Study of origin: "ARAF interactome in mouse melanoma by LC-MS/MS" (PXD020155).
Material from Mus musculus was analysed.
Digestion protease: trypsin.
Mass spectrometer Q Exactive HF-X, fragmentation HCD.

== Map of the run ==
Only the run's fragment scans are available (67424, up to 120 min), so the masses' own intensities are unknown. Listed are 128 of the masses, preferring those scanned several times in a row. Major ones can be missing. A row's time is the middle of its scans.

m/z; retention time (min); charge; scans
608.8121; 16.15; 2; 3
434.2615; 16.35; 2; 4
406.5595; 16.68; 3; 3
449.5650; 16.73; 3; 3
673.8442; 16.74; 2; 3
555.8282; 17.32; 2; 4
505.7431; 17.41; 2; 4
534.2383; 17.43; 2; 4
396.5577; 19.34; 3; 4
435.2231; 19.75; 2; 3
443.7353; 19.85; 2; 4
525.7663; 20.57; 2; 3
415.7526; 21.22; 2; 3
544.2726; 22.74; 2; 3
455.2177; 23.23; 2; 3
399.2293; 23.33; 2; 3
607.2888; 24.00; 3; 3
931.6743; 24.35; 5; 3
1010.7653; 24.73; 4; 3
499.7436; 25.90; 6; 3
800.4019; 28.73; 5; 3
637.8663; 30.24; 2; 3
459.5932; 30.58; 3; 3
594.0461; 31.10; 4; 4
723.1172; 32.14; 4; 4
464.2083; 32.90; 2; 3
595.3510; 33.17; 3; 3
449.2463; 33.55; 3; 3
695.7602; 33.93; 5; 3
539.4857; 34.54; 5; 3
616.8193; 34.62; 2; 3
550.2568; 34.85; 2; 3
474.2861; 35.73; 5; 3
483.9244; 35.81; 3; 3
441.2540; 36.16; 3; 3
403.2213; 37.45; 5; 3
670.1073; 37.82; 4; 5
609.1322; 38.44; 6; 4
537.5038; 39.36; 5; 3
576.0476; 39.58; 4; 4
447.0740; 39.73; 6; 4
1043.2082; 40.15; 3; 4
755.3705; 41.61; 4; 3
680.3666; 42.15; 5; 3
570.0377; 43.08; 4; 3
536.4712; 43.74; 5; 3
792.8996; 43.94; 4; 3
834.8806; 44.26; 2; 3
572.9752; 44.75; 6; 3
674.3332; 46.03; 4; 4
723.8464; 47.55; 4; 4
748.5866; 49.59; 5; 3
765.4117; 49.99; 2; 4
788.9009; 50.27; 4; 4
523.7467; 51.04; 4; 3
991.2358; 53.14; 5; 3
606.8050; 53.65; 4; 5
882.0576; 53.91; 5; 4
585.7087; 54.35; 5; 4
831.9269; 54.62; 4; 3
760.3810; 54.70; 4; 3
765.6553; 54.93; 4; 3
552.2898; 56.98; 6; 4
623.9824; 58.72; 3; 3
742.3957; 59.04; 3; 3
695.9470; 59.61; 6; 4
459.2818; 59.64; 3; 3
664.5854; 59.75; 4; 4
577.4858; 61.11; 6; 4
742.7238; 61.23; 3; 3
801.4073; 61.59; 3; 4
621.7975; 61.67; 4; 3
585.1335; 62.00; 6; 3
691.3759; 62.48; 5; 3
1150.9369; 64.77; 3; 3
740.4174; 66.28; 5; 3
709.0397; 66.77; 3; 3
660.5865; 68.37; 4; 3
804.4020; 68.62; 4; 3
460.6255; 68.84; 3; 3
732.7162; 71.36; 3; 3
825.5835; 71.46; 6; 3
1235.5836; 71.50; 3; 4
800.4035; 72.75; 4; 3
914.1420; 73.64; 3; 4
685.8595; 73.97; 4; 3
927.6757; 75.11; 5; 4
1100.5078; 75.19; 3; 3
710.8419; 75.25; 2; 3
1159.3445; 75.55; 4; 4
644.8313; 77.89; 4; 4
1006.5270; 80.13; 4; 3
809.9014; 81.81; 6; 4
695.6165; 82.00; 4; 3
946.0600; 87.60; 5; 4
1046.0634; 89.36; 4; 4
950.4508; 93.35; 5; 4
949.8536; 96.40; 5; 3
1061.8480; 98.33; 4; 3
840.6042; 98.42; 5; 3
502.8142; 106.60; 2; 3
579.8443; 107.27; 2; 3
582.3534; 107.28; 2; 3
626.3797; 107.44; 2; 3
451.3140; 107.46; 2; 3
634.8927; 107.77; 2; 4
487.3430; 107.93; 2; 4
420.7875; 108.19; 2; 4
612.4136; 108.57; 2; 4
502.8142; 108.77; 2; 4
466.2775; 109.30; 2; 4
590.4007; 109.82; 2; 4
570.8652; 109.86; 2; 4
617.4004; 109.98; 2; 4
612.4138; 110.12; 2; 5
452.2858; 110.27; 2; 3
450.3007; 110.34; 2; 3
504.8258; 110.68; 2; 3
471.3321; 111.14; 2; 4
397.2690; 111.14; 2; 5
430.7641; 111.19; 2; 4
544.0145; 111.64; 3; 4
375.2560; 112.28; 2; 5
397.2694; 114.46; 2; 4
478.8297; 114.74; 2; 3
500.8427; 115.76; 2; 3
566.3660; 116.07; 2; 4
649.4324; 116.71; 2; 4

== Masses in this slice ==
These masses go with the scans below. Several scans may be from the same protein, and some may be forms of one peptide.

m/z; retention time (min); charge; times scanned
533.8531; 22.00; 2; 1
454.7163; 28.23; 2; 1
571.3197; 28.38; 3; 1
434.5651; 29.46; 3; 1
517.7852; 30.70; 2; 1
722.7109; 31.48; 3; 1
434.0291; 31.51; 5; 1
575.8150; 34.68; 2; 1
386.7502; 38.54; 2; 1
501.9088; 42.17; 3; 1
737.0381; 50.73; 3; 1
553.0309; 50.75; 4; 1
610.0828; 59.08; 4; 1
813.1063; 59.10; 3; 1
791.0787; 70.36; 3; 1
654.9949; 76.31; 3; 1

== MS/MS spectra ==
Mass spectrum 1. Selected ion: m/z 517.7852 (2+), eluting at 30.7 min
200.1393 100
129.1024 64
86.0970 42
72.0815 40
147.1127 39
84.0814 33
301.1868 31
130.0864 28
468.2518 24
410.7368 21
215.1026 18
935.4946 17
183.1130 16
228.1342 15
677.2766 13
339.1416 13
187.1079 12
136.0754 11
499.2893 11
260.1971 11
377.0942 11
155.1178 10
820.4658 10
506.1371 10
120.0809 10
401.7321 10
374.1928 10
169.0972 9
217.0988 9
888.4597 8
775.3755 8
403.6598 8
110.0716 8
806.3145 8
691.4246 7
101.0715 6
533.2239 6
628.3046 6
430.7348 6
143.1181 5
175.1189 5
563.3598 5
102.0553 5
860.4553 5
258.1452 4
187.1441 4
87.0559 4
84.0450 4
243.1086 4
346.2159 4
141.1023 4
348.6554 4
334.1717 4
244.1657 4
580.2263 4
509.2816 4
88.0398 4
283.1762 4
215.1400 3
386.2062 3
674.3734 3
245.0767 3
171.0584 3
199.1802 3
Putative peptide: VDEQRFLK
Estimated probability: 99%
Alternatives: none in contention
Protein: Gem (Nuclear organelle) associated protein 4 (Gemin4, Q6P6L6)
Assignments: 147.1127 [y1], 260.1971 [y2], 691.4246 [y5], 346.2159 [y5 2+], 820.4658 [y6], 410.7368 [y6 2+], 935.4946 [y7], 468.2518 [y7 2+], 215.1026 [b2], 628.3046 [b5], 775.3755 [b6], 888.4597 [b7], 129.1024 [y1-H2O], 130.0864 [y1-NH3], 401.7321 [y6-H2O 2+], 187.1079 [a2], 72.0815 [V immonium], 84.0450 [E-H2O immonium], 84.0814 [K-NH3 immonium], 86.0970 [L/I immonium], 88.0398 [D immonium], 101.0715 [Q immonium], 102.0553 [E immonium], 120.0809 [F immonium]

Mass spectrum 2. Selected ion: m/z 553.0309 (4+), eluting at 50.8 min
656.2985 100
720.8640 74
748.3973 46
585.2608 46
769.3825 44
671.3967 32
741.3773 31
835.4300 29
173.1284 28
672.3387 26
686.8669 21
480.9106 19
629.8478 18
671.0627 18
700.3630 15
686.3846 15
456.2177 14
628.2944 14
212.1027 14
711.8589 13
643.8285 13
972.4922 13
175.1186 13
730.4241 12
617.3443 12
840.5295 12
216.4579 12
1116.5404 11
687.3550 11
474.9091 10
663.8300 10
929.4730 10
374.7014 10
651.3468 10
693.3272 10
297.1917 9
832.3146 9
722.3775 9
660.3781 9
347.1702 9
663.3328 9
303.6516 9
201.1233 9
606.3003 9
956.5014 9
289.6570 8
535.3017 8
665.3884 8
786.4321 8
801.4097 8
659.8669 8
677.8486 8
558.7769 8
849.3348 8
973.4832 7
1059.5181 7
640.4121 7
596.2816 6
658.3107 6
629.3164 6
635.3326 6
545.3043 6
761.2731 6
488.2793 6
Putative peptide: RSPDEALPGGLGSHSPYALER
Estimated probability: 99%
Alternatives: none in contention
Protein: Protein PRRC2B (Prrc2b, Q7TPM1)
Assignments: 175.1186 [y1], 488.2793 [y4], 651.3468 [y5], 748.3973 [y6], 374.7014 [y6 2+], 835.4300 [y7], 972.4922 [y8], 1059.5181 [y9], 1116.5404 [y10], 558.7769 [y10 2+], 643.8285 [y12 2+], 672.3387 [y13 2+], 720.8640 [y14 2+], 480.9106 [y14 3+], 456.2177 [b4], 585.2608 [b5], 656.2985 [b6], 769.3825 [b7], 663.3328 [y13-H2O 2+], 663.8300 [y13-NH3 2+], 711.8589 [y14-H2O 2+], 212.1027 [internal PGG]

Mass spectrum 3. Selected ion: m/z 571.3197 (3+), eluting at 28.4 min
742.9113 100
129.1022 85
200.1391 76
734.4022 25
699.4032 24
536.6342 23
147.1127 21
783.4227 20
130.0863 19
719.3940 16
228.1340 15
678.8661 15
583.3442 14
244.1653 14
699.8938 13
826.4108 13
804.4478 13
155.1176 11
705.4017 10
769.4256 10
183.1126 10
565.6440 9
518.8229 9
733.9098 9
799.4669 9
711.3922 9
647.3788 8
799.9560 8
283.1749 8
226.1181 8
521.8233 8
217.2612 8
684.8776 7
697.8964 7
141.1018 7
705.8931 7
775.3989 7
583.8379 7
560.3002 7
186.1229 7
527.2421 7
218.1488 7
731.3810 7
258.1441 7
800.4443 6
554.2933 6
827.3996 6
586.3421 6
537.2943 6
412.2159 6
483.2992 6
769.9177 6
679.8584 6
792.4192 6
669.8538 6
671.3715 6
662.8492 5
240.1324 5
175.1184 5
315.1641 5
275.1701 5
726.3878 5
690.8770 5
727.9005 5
Putative peptide: NISPEERRQTLLQK
Estimated probability: 99%
Alternatives: none in contention
Protein: Gem (Nuclear organelle) associated protein 4 (Gemin4, Q6P6L6)
Assignments: 147.1127 [y1], 275.1701 [y2], 521.8233 [y8 2+], 586.3421 [y9 2+], 699.4032 [y11 2+], 742.9113 [y12 2+], 799.4669 [y13 2+], 228.1340 [b2], 315.1641 [b3], 412.2159 [b4], 826.4108 [b7], 662.8492 [b11 2+], 719.3940 [b12 2+], 783.4227 [b13 2+], 129.1022 [y1-H2O], 130.0863 [y1-NH3], 258.1441 [y2-NH3], 690.8770 [y11-NH3 2+], 733.9098 [y12-H2O 2+], 734.4022 [y12-NH3 2+], 200.1391 [a2], 565.6440 [p-NH3 3+]

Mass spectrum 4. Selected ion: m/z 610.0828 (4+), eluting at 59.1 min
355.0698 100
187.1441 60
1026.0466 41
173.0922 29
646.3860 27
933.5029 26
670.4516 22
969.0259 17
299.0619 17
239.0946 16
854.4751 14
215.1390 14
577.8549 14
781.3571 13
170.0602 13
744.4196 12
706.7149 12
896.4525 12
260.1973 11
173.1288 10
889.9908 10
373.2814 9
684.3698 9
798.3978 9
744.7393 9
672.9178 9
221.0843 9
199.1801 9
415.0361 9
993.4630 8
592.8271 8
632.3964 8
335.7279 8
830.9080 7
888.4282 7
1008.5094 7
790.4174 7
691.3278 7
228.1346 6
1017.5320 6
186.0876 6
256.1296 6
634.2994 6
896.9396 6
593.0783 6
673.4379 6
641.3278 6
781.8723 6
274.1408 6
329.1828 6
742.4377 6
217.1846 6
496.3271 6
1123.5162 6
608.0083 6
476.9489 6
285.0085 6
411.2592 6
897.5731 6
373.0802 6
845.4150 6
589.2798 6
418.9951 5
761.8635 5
Putative peptide: TATINASASHSRLDDINPTVLIK
Estimated probability: 99%
Alternatives: none in contention
Protein: Prostaglandin G/H synthase 2 (Ptgs2, Q05769)
Assignments: 260.1973 [y2], 373.2814 [y3], 187.1441 [y3 2+], 670.4516 [y6], 335.7279 [y6 2+], 897.5731 [y8], 742.4377 [y13 2+], 854.4751 [y15 2+], 889.9908 [y16 2+], 933.5029 [y17 2+], 969.0259 [y18 2+], 1026.0466 [y19 2+], 684.3698 [y19 3+], 173.0922 [b2], 274.1408 [b3], 1017.5320 [y19-NH3 2+], 256.1296 [b3-H2O], 641.3278 [b7-H2O], 761.8635 [b15-H2O 2+], 329.1828 [internal TIN], 411.2592 [internal PTVL]

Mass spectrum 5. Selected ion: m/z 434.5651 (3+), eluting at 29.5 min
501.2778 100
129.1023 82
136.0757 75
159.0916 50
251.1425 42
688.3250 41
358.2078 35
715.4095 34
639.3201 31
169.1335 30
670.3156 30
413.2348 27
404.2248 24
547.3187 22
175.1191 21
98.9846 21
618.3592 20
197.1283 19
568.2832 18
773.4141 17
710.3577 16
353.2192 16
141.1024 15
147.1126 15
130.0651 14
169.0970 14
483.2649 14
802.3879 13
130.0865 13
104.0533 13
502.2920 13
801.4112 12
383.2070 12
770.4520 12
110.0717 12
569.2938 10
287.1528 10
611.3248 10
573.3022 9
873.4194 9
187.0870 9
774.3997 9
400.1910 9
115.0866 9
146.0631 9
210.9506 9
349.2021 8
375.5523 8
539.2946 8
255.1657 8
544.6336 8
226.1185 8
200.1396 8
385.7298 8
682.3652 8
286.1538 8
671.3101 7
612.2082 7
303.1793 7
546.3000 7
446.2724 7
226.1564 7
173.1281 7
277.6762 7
Putative peptide: SEREVSLPTQR
Estimated probability: 99%
Alternatives: none in contention
Protein: Protein PRRC2B (Prrc2b, Q7TPM1)
Assignments: 175.1191 [y1], 303.1793 [y2], 404.2248 [y3], 501.2778 [y4], 251.1425 [y4 2+], 688.3250 [b6], 801.4112 [b7], 286.1538 [y2-NH3], 483.2649 [y4-H2O], 670.3156 [b6-H2O], 773.4141 [a7]
Apparently also in the isolation window: AKPVWYAGRDPAAAPATGNKK/5 at m/z 434.64, with 147.1126 [y1], 200.1396 [b2], 446.2724 [y4], 547.3187 [y5], 618.3592 [y6], 715.4095 [y7]

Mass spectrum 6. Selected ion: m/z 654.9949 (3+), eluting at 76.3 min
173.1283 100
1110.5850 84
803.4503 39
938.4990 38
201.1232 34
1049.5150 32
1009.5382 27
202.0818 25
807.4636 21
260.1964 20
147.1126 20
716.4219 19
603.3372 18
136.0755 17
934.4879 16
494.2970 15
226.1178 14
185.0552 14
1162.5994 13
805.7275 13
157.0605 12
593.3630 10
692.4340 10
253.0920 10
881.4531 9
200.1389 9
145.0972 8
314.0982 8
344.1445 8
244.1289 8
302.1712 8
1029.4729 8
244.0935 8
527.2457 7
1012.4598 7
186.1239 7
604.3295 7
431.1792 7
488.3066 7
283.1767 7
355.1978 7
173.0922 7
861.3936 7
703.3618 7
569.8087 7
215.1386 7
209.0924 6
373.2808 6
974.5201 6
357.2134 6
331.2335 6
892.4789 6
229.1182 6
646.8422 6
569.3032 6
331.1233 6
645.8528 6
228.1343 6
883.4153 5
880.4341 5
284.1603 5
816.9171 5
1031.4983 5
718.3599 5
Putative peptide: SNENLDKIDMSLDDIIK
Estimated probability: 99%
Alternatives: none in contention
Protein: UAP56-interacting factor (Fyttd1, Q91Z49)
Assignments: 147.1126 [y1], 260.1964 [y2], 373.2808 [y3], 488.3066 [y4], 603.3372 [y5], 302.1712 [y5 2+], 716.4219 [y6], 803.4503 [y7], 934.4879 [y8], 1049.5150 [y9], 1162.5994 [y10], 645.8528 [y11 2+], 703.3618 [y12 2+], 816.9171 [y14 2+], 881.4531 [y15 2+], 202.0818 [b2], 331.1233 [b3], 1029.4729 [b9], 1031.4983 [y9-H2O], 185.0552 [b2-NH3], 314.0982 [b3-NH3], 1012.4598 [b9-NH3], 344.1445 [internal LDD], 357.2134 [internal LDK], 431.1792 [internal SLDD]
Apparently also in the isolation window: TVTAMDVVYALK/2 at m/z 655.86, with 201.1232 [b2], 331.2335 [y3], 494.2970 [y4], 593.3630 [y5], 692.4340 [y6], 807.4636 [y7], 938.4990 [y8], 1009.5382 [y9], 1110.5850 [y10]

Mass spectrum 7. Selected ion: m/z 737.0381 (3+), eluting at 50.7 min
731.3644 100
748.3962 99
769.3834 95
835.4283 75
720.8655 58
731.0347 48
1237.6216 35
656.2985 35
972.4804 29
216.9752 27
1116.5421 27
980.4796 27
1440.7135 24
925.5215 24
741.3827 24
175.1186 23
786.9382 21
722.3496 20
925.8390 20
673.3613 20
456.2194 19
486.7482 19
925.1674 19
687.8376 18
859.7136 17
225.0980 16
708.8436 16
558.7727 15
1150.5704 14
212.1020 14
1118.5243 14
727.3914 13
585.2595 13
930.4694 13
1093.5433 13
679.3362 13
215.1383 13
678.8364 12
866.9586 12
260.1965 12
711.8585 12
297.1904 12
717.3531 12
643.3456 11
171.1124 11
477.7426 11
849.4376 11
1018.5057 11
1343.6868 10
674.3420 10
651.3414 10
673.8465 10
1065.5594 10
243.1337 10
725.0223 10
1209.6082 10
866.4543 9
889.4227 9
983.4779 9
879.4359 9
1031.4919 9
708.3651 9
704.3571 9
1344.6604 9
Same neutral mass as scan 2, at another charge and at about the same time. Shared peaks include scan 2's y1, y5, y6, y7, y8, y10, y10 2+ and y14 2+.
Putative peptide: RSPDEALPGGLGSHSPYALER
Estimated probability: 99%
Alternatives: none in contention
Protein: Protein PRRC2B (Prrc2b, Q7TPM1)
Assignments: 175.1186 [y1], 651.3414 [y5], 748.3962 [y6], 835.4283 [y7], 972.4804 [y8], 486.7482 [y8 2+], 1116.5421 [y10], 558.7727 [y10 2+], 1343.6868 [y13], 1440.7135 [y14], 720.8655 [y14 2+], 983.4779 [y19 2+], 456.2194 [b4], 585.2595 [b5], 656.2985 [b6], 769.3834 [b7], 980.4796 [b10], 1093.5433 [b11], 1150.5704 [b12], 1237.6216 [b13], 687.8376 [b14 2+], 731.3644 [b15 2+], 477.7426 [y8-H2O 2+], 711.8585 [y14-H2O 2+], 1018.5057 [y20-NH3 2+], 678.8364 [b14-H2O 2+], 679.3362 [b14-NH3 2+], 722.3496 [b15-H2O 2+], 741.3827 [a7], 1065.5594 [a11], 731.0347 [p-H2O 3+], 171.1124 [internal GL], 212.1020 [internal PGG], 215.1383 [internal LE-CO], 225.0980 [internal SH], 243.1337 [internal LE]

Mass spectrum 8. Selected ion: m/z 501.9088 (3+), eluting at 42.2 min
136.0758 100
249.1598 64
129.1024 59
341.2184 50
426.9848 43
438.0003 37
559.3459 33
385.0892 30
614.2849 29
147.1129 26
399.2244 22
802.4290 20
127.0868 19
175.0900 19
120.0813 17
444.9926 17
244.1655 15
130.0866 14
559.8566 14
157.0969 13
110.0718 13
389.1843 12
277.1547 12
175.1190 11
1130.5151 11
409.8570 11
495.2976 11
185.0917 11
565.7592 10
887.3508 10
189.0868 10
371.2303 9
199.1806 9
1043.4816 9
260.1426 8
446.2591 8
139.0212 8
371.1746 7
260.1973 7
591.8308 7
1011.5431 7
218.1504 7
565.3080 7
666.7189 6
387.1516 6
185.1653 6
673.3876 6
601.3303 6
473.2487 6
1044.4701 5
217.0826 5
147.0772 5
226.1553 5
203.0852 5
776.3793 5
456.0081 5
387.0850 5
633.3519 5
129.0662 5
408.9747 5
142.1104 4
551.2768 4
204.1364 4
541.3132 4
Putative peptide: YLPSSDEFSHPPK
Estimated probability: 99%
Alternatives: none in contention
Protein: Gem (Nuclear organelle) associated protein 4 (Gemin4, Q6P6L6)
Assignments: 147.1129 [y1], 244.1655 [y2], 341.2184 [y3], 565.3080 [y5], 1043.4816 [y9], 1130.5151 [y10], 565.7592 [y10 2+], 614.2849 [y11 2+], 409.8570 [y11 3+], 277.1547 [b2], 129.1024 [y1-H2O], 130.0866 [y1-NH3], 226.1553 [y2-H2O], 249.1598 [a2], 387.1516 [internal PSSD], 110.0718 [H immonium], 120.0813 [F immonium], 136.0758 [Y immonium]
Apparently also in the isolation window: AMENIGELK/2 at m/z 502.76, with 203.0852 [b2], 260.1973 [y2], 446.2591 [y4], 559.3459 [y5], 673.3876 [y6], 802.4290 [y7]

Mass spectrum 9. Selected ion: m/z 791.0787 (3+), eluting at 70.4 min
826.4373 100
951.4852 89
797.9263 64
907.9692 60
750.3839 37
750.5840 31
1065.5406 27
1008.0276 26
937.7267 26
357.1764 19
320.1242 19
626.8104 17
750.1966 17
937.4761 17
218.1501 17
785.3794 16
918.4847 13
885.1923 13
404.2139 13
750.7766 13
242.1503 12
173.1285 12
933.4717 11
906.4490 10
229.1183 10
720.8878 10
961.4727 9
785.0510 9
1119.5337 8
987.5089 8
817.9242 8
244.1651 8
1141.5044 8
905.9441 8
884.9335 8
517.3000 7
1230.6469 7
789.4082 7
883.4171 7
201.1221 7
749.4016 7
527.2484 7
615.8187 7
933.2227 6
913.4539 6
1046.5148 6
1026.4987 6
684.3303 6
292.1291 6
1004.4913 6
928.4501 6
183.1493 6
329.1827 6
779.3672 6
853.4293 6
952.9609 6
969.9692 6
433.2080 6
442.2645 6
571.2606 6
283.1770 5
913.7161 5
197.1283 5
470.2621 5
Putative peptide: GALDLSYGPGPSLRPQNVTSWR
Estimated probability: 90%
Alternatives: none in contention
Protein: Protein PRRC2B (Prrc2b, Q7TPM1)
Assignments: 987.5089 [y8], 720.8878 [y12 2+], 749.4016 [y13 2+], 797.9263 [y14 2+], 826.4373 [y15 2+], 907.9692 [y16 2+], 951.4852 [y17 2+], 1008.0276 [y18 2+], 1065.5406 [y19 2+], 242.1503 [b3], 357.1764 [b4], 470.2621 [b5], 789.4082 [y14-NH3 2+], 817.9242 [y15-NH3 2+], 853.4293 [b17-H2O 2+], 329.1827 [a4], 442.2645 [a5], 173.1285 [internal LS-CO], 201.1221 [internal LS], 229.1183 [internal LD]

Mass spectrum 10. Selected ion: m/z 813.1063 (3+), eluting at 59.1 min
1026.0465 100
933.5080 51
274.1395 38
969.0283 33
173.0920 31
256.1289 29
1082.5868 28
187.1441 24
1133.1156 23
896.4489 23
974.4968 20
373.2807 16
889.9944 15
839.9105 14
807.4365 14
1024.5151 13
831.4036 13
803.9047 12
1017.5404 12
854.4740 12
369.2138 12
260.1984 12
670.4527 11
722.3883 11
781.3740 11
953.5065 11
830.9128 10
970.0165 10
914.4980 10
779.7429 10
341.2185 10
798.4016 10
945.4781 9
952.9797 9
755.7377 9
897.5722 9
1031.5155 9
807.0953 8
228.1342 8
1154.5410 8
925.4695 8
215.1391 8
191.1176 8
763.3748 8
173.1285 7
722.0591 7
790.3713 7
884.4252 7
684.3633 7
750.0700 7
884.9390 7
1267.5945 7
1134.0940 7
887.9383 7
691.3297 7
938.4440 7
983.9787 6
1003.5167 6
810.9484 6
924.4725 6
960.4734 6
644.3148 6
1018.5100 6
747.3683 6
The same neutral mass as scan 4, in a different charge state and at about the same time. Recurring here: scan 4's y3 2+, y6, y8, y15 2+, y16 2+, y17 2+, y18 2+ and y19 2+.
Putative peptide: TATINASASHSRLDDINPTVLIK
Estimated probability: 99%
Alternatives: none in contention
Protein: Prostaglandin G/H synthase 2 (Ptgs2, Q05769)
Assignments: 260.1984 [y2], 373.2807 [y3], 187.1441 [y3 2+], 670.4527 [y6], 897.5722 [y8], 810.9484 [y14 2+], 854.4740 [y15 2+], 889.9944 [y16 2+], 933.5080 [y17 2+], 969.0283 [y18 2+], 1026.0465 [y19 2+], 1082.5868 [y20 2+], 722.0591 [y20 3+], 1133.1156 [y21 2+], 173.0920 [b2], 274.1395 [b3], 884.4252 [b17 2+], 1017.5404 [y19-NH3 2+], 256.1289 [b3-H2O], 369.2138 [b4-H2O], 1024.5151 [b20-NH3 2+], 807.0953 [p-H2O 3+], 807.4365 [p-NH3 3+], 215.1391 [internal TI], 228.1342 [internal IN], 722.3883 [y20 3+ M+1]

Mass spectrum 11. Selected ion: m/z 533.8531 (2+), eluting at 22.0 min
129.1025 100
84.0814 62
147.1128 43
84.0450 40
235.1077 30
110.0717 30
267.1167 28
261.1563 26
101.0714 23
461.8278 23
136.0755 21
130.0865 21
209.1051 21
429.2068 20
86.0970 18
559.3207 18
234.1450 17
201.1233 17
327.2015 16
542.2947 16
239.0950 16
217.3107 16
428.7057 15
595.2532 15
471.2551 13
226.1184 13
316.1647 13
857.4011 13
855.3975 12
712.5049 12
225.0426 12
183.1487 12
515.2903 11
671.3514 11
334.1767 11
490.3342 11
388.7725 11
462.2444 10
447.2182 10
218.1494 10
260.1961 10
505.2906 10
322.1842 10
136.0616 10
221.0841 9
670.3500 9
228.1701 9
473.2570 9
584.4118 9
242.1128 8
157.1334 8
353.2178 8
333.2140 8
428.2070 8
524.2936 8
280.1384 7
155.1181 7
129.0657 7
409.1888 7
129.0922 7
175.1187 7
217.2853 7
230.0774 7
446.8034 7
Putative peptide: SGPIKKPVLK
Estimated probability: 90%
Alternatives: none in contention
Protein: a variant or close relative of Protein PRRC2B (Prrc2b, Q7TPM1)
Assignments: 147.1128 [y1], 260.1961 [y2], 584.4118 [y5], 712.5049 [y6], 461.8278 [y8 2+], 490.3342 [y9 2+], 242.1128 [b3], 129.1025 [y1-H2O], 130.0865 [y1-NH3], 84.0814 [K-NH3 immonium], 86.0970 [L/I immonium]

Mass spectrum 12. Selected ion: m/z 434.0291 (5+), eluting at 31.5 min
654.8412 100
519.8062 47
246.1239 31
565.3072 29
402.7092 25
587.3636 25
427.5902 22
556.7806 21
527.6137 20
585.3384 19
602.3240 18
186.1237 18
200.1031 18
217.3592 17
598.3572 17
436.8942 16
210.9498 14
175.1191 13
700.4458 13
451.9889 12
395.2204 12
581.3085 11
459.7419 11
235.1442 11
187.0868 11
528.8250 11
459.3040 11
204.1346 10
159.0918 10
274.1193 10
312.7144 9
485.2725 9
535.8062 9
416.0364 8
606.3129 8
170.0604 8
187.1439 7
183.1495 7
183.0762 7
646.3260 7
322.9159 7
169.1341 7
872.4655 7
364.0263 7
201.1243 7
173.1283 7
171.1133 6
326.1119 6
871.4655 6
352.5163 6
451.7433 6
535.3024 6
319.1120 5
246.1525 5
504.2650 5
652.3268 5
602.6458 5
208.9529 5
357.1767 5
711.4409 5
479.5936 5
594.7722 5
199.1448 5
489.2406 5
Putative peptide: SWAQLSGKPVGHEGGLRGSSR
Estimated probability: 99%
Alternatives: none in contention
Protein: Protein PRRC2B (Prrc2b, Q7TPM1)
Assignments: 175.1191 [y1], 395.2204 [y8 2+], 459.7419 [y9 2+], 352.5163 [y10 3+], 556.7806 [y11 2+], 606.3129 [y12 2+], 654.8412 [y13 2+], 436.8942 [y13 3+], 479.5936 [y14 3+], 527.6137 [y16 3+], 565.3072 [y17 3+], 274.1193 [b2], 646.3260 [y13-NH3 2+], 246.1239 [a2], 357.1767 [internal EGGL], 159.0918 [W immonium]
Apparently also in the isolation window: KLNEILQVRGK/3 at m/z 433.27, with 204.1346 [y2], 459.3040 [y4], 485.2725 [b4], 587.3636 [y5], 598.3572 [b5], 700.4458 [y6], 711.4409 [b6]

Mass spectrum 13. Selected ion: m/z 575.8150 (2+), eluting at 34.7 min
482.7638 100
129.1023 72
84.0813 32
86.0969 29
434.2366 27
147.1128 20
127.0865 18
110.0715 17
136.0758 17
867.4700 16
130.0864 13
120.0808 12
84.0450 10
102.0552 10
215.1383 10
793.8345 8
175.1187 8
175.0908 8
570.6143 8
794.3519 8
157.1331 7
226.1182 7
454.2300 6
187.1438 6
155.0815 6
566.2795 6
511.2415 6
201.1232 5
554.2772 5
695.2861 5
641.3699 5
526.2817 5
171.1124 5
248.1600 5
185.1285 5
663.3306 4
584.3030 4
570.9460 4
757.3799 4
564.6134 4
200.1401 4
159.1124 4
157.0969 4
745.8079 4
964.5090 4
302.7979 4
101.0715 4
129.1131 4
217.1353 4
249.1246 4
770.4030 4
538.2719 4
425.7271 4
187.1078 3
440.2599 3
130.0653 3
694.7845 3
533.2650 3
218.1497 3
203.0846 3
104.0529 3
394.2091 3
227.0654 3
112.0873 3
Putative peptide: VSPPENGPVVR
Estimated probability: 99%
Alternatives: none in contention
Protein: Protein PRRC2B (Prrc2b, Q7TPM1)
Assignments: 175.1187 [y1], 641.3699 [y6], 770.4030 [y7], 867.4700 [y8], 434.2366 [y8 2+], 964.5090 [y9], 482.7638 [y9 2+], 526.2817 [y10 2+], 187.1078 [b2], 425.7271 [y8-NH3 2+], 159.1124 [a2], 84.0450 [E-H2O immonium], 102.0552 [E immonium], 112.0873 [R-NH3 immonium], 129.1131 [R immonium]

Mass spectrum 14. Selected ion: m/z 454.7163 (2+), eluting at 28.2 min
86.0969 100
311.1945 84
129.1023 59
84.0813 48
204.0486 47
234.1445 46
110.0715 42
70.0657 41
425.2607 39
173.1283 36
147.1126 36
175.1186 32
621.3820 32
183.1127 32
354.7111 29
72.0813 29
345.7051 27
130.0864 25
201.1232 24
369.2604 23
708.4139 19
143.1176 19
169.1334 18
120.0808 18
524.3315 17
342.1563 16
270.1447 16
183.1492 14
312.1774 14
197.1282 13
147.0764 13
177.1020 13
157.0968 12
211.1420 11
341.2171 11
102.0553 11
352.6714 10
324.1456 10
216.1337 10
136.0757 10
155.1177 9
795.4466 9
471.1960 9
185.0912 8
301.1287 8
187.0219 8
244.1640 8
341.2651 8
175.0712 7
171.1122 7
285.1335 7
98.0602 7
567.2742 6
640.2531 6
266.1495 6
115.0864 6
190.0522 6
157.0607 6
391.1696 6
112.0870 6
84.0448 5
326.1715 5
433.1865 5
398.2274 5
Putative peptide: GFHFADSK
Estimated probability: 98%
Alternatives: none in contention
Protein: Protein PRRC2B (Prrc2b, Q7TPM1)
Assignments: 147.1126 [y1], 234.1445 [y2], 567.2742 [y5], 352.6714 [y6 2+], 342.1563 [b3], 129.1023 [y1-H2O], 130.0864 [y1-NH3], 216.1337 [y2-H2O], 324.1456 [b3-H2O], 177.1020 [a2], 84.0813 [K-NH3 immonium], 110.0715 [H immonium], 120.0808 [F immonium]
Apparently also in the isolation window: LSSPVLHR/2 at m/z 454.77, with 175.1186 [y1], 201.1232 [b2], 312.1774 [y2], 425.2607 [y3], 524.3315 [y4], 621.3820 [y5], 708.4139 [y6], 795.4466 [y7]

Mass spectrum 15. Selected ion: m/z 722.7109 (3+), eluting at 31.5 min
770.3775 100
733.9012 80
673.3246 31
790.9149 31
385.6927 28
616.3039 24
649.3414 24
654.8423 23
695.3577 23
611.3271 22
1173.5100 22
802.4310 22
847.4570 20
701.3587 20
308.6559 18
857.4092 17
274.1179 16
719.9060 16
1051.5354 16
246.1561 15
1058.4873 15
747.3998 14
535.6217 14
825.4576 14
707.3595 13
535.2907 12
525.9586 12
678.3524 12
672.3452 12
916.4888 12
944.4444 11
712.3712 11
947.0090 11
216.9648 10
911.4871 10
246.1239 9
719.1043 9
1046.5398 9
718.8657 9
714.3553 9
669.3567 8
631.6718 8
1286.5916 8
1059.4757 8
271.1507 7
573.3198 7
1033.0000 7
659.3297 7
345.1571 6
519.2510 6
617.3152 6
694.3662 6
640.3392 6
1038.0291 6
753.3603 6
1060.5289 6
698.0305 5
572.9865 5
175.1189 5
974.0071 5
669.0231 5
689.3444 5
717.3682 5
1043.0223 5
The same neutral mass as scan 12, in a different charge state and at about the same time. Recurring here: that scan's b2, y1 and y13 2+.
Putative peptide: SWAQLSGKPVGHEGGLRGSSR
Estimated probability: 90%
Alternatives: none in contention
Protein: Protein PRRC2B (Prrc2b, Q7TPM1)
Assignments: 175.1189 [y1], 654.8423 [y13 2+], 747.3998 [y15 2+], 790.9149 [y16 2+], 847.4570 [y17 2+], 911.4871 [y18 2+], 947.0090 [y19 2+], 631.6718 [y19 3+], 274.1179 [b2], 345.1571 [b3], 673.3246 [b6], 689.3444 [b13 2+], 246.1239 [a2]
Apparently also in the isolation window: GGRPGLSSLPPRGPHHLDNSSPGPGSEAR/4 at m/z 723.12, with 246.1561 [y2], 271.1507 [b3], 519.2510 [y5], 616.3039 [y6], 712.3712 [b8], 770.3775 [y8], 825.4576 [b9], 857.4092 [y9], 944.4444 [y10], 1058.4873 [y11], 1173.5100 [y12], 1286.5916 [y13]

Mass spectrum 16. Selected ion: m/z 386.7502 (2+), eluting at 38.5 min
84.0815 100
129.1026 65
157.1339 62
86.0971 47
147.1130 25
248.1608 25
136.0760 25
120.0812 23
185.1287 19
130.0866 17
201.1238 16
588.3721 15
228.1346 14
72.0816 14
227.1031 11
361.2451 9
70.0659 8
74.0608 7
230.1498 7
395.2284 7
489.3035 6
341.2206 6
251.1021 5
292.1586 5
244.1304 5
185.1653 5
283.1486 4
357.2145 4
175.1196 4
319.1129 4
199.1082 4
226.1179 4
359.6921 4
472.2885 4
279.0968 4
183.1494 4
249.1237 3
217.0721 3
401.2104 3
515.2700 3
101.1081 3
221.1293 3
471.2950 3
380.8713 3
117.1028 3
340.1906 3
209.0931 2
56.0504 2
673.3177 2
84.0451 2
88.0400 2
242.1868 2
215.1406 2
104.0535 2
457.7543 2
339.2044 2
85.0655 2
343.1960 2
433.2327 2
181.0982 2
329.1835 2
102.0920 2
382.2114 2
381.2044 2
Putative peptide: ALVQLTK
Estimated probability: 99%
Alternatives: none in contention
Protein: Gem (Nuclear organelle) associated protein 4 (Gemin4, Q6P6L6)
Assignments: 147.1130 [y1], 248.1608 [y2], 361.2451 [y3], 489.3035 [y4], 588.3721 [y5], 185.1287 [b2], 129.1026 [y1-H2O], 130.0866 [y1-NH3], 230.1498 [y2-H2O], 471.2950 [y4-H2O], 395.2284 [b4-NH3], 157.1339 [a2], 341.2206 [internal LVQ], 343.1960 [internal QLT], 72.0816 [V immonium], 74.0608 [T immonium], 84.0451 [Q-NH3 immonium], 84.0815 [K-NH3 immonium], 86.0971 [L/I immonium], 101.1081 [K immonium]

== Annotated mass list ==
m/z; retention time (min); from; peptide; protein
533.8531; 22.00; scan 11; SGPIKKPVLK; a variant or close relative of Prrc2b
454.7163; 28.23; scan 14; GFHFADSK; Prrc2b
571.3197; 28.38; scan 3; NISPEERRQTLLQK; Gemin4
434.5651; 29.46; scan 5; SEREVSLPTQR; Prrc2b
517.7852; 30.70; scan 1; VDEQRFLK; Gemin4
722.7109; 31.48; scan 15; SWAQLSGKPVGHEGGLRGSSR; Prrc2b
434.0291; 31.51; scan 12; SWAQLSGKPVGHEGGLRGSSR; Prrc2b
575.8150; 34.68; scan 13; VSPPENGPVVR; Prrc2b
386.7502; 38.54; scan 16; ALVQLTK; Gemin4
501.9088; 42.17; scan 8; YLPSSDEFSHPPK; Gemin4
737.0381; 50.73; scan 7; RSPDEALPGGLGSHSPYALER; Prrc2b
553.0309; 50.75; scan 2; RSPDEALPGGLGSHSPYALER; Prrc2b
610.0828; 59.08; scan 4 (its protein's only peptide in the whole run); TATINASASHSRLDDINPTVLIK; Ptgs2 (rests on one peptide)
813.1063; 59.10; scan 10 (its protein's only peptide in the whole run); TATINASASHSRLDDINPTVLIK; Ptgs2 (rests on one peptide)
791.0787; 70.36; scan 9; GALDLSYGPGPSLRPQNVTSWR; Prrc2b
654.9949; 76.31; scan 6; SNENLDKIDMSLDDIIK; Fyttd1

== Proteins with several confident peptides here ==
- Scans 1, 3, 8 and 16: 4 peptides of Gem (Nuclear organelle) associated protein 4 (Gemin4, Q6P6L6). These scans cover residues 30-36, 189-201, 1029-1036 and 1041-1054 of its 1058 residues.
- Scans 2, 5, 7, 9, 11, 12, 13, 14 and 15: 7 peptides of Protein PRRC2B (Prrc2b, Q7TPM1) or of its close relatives.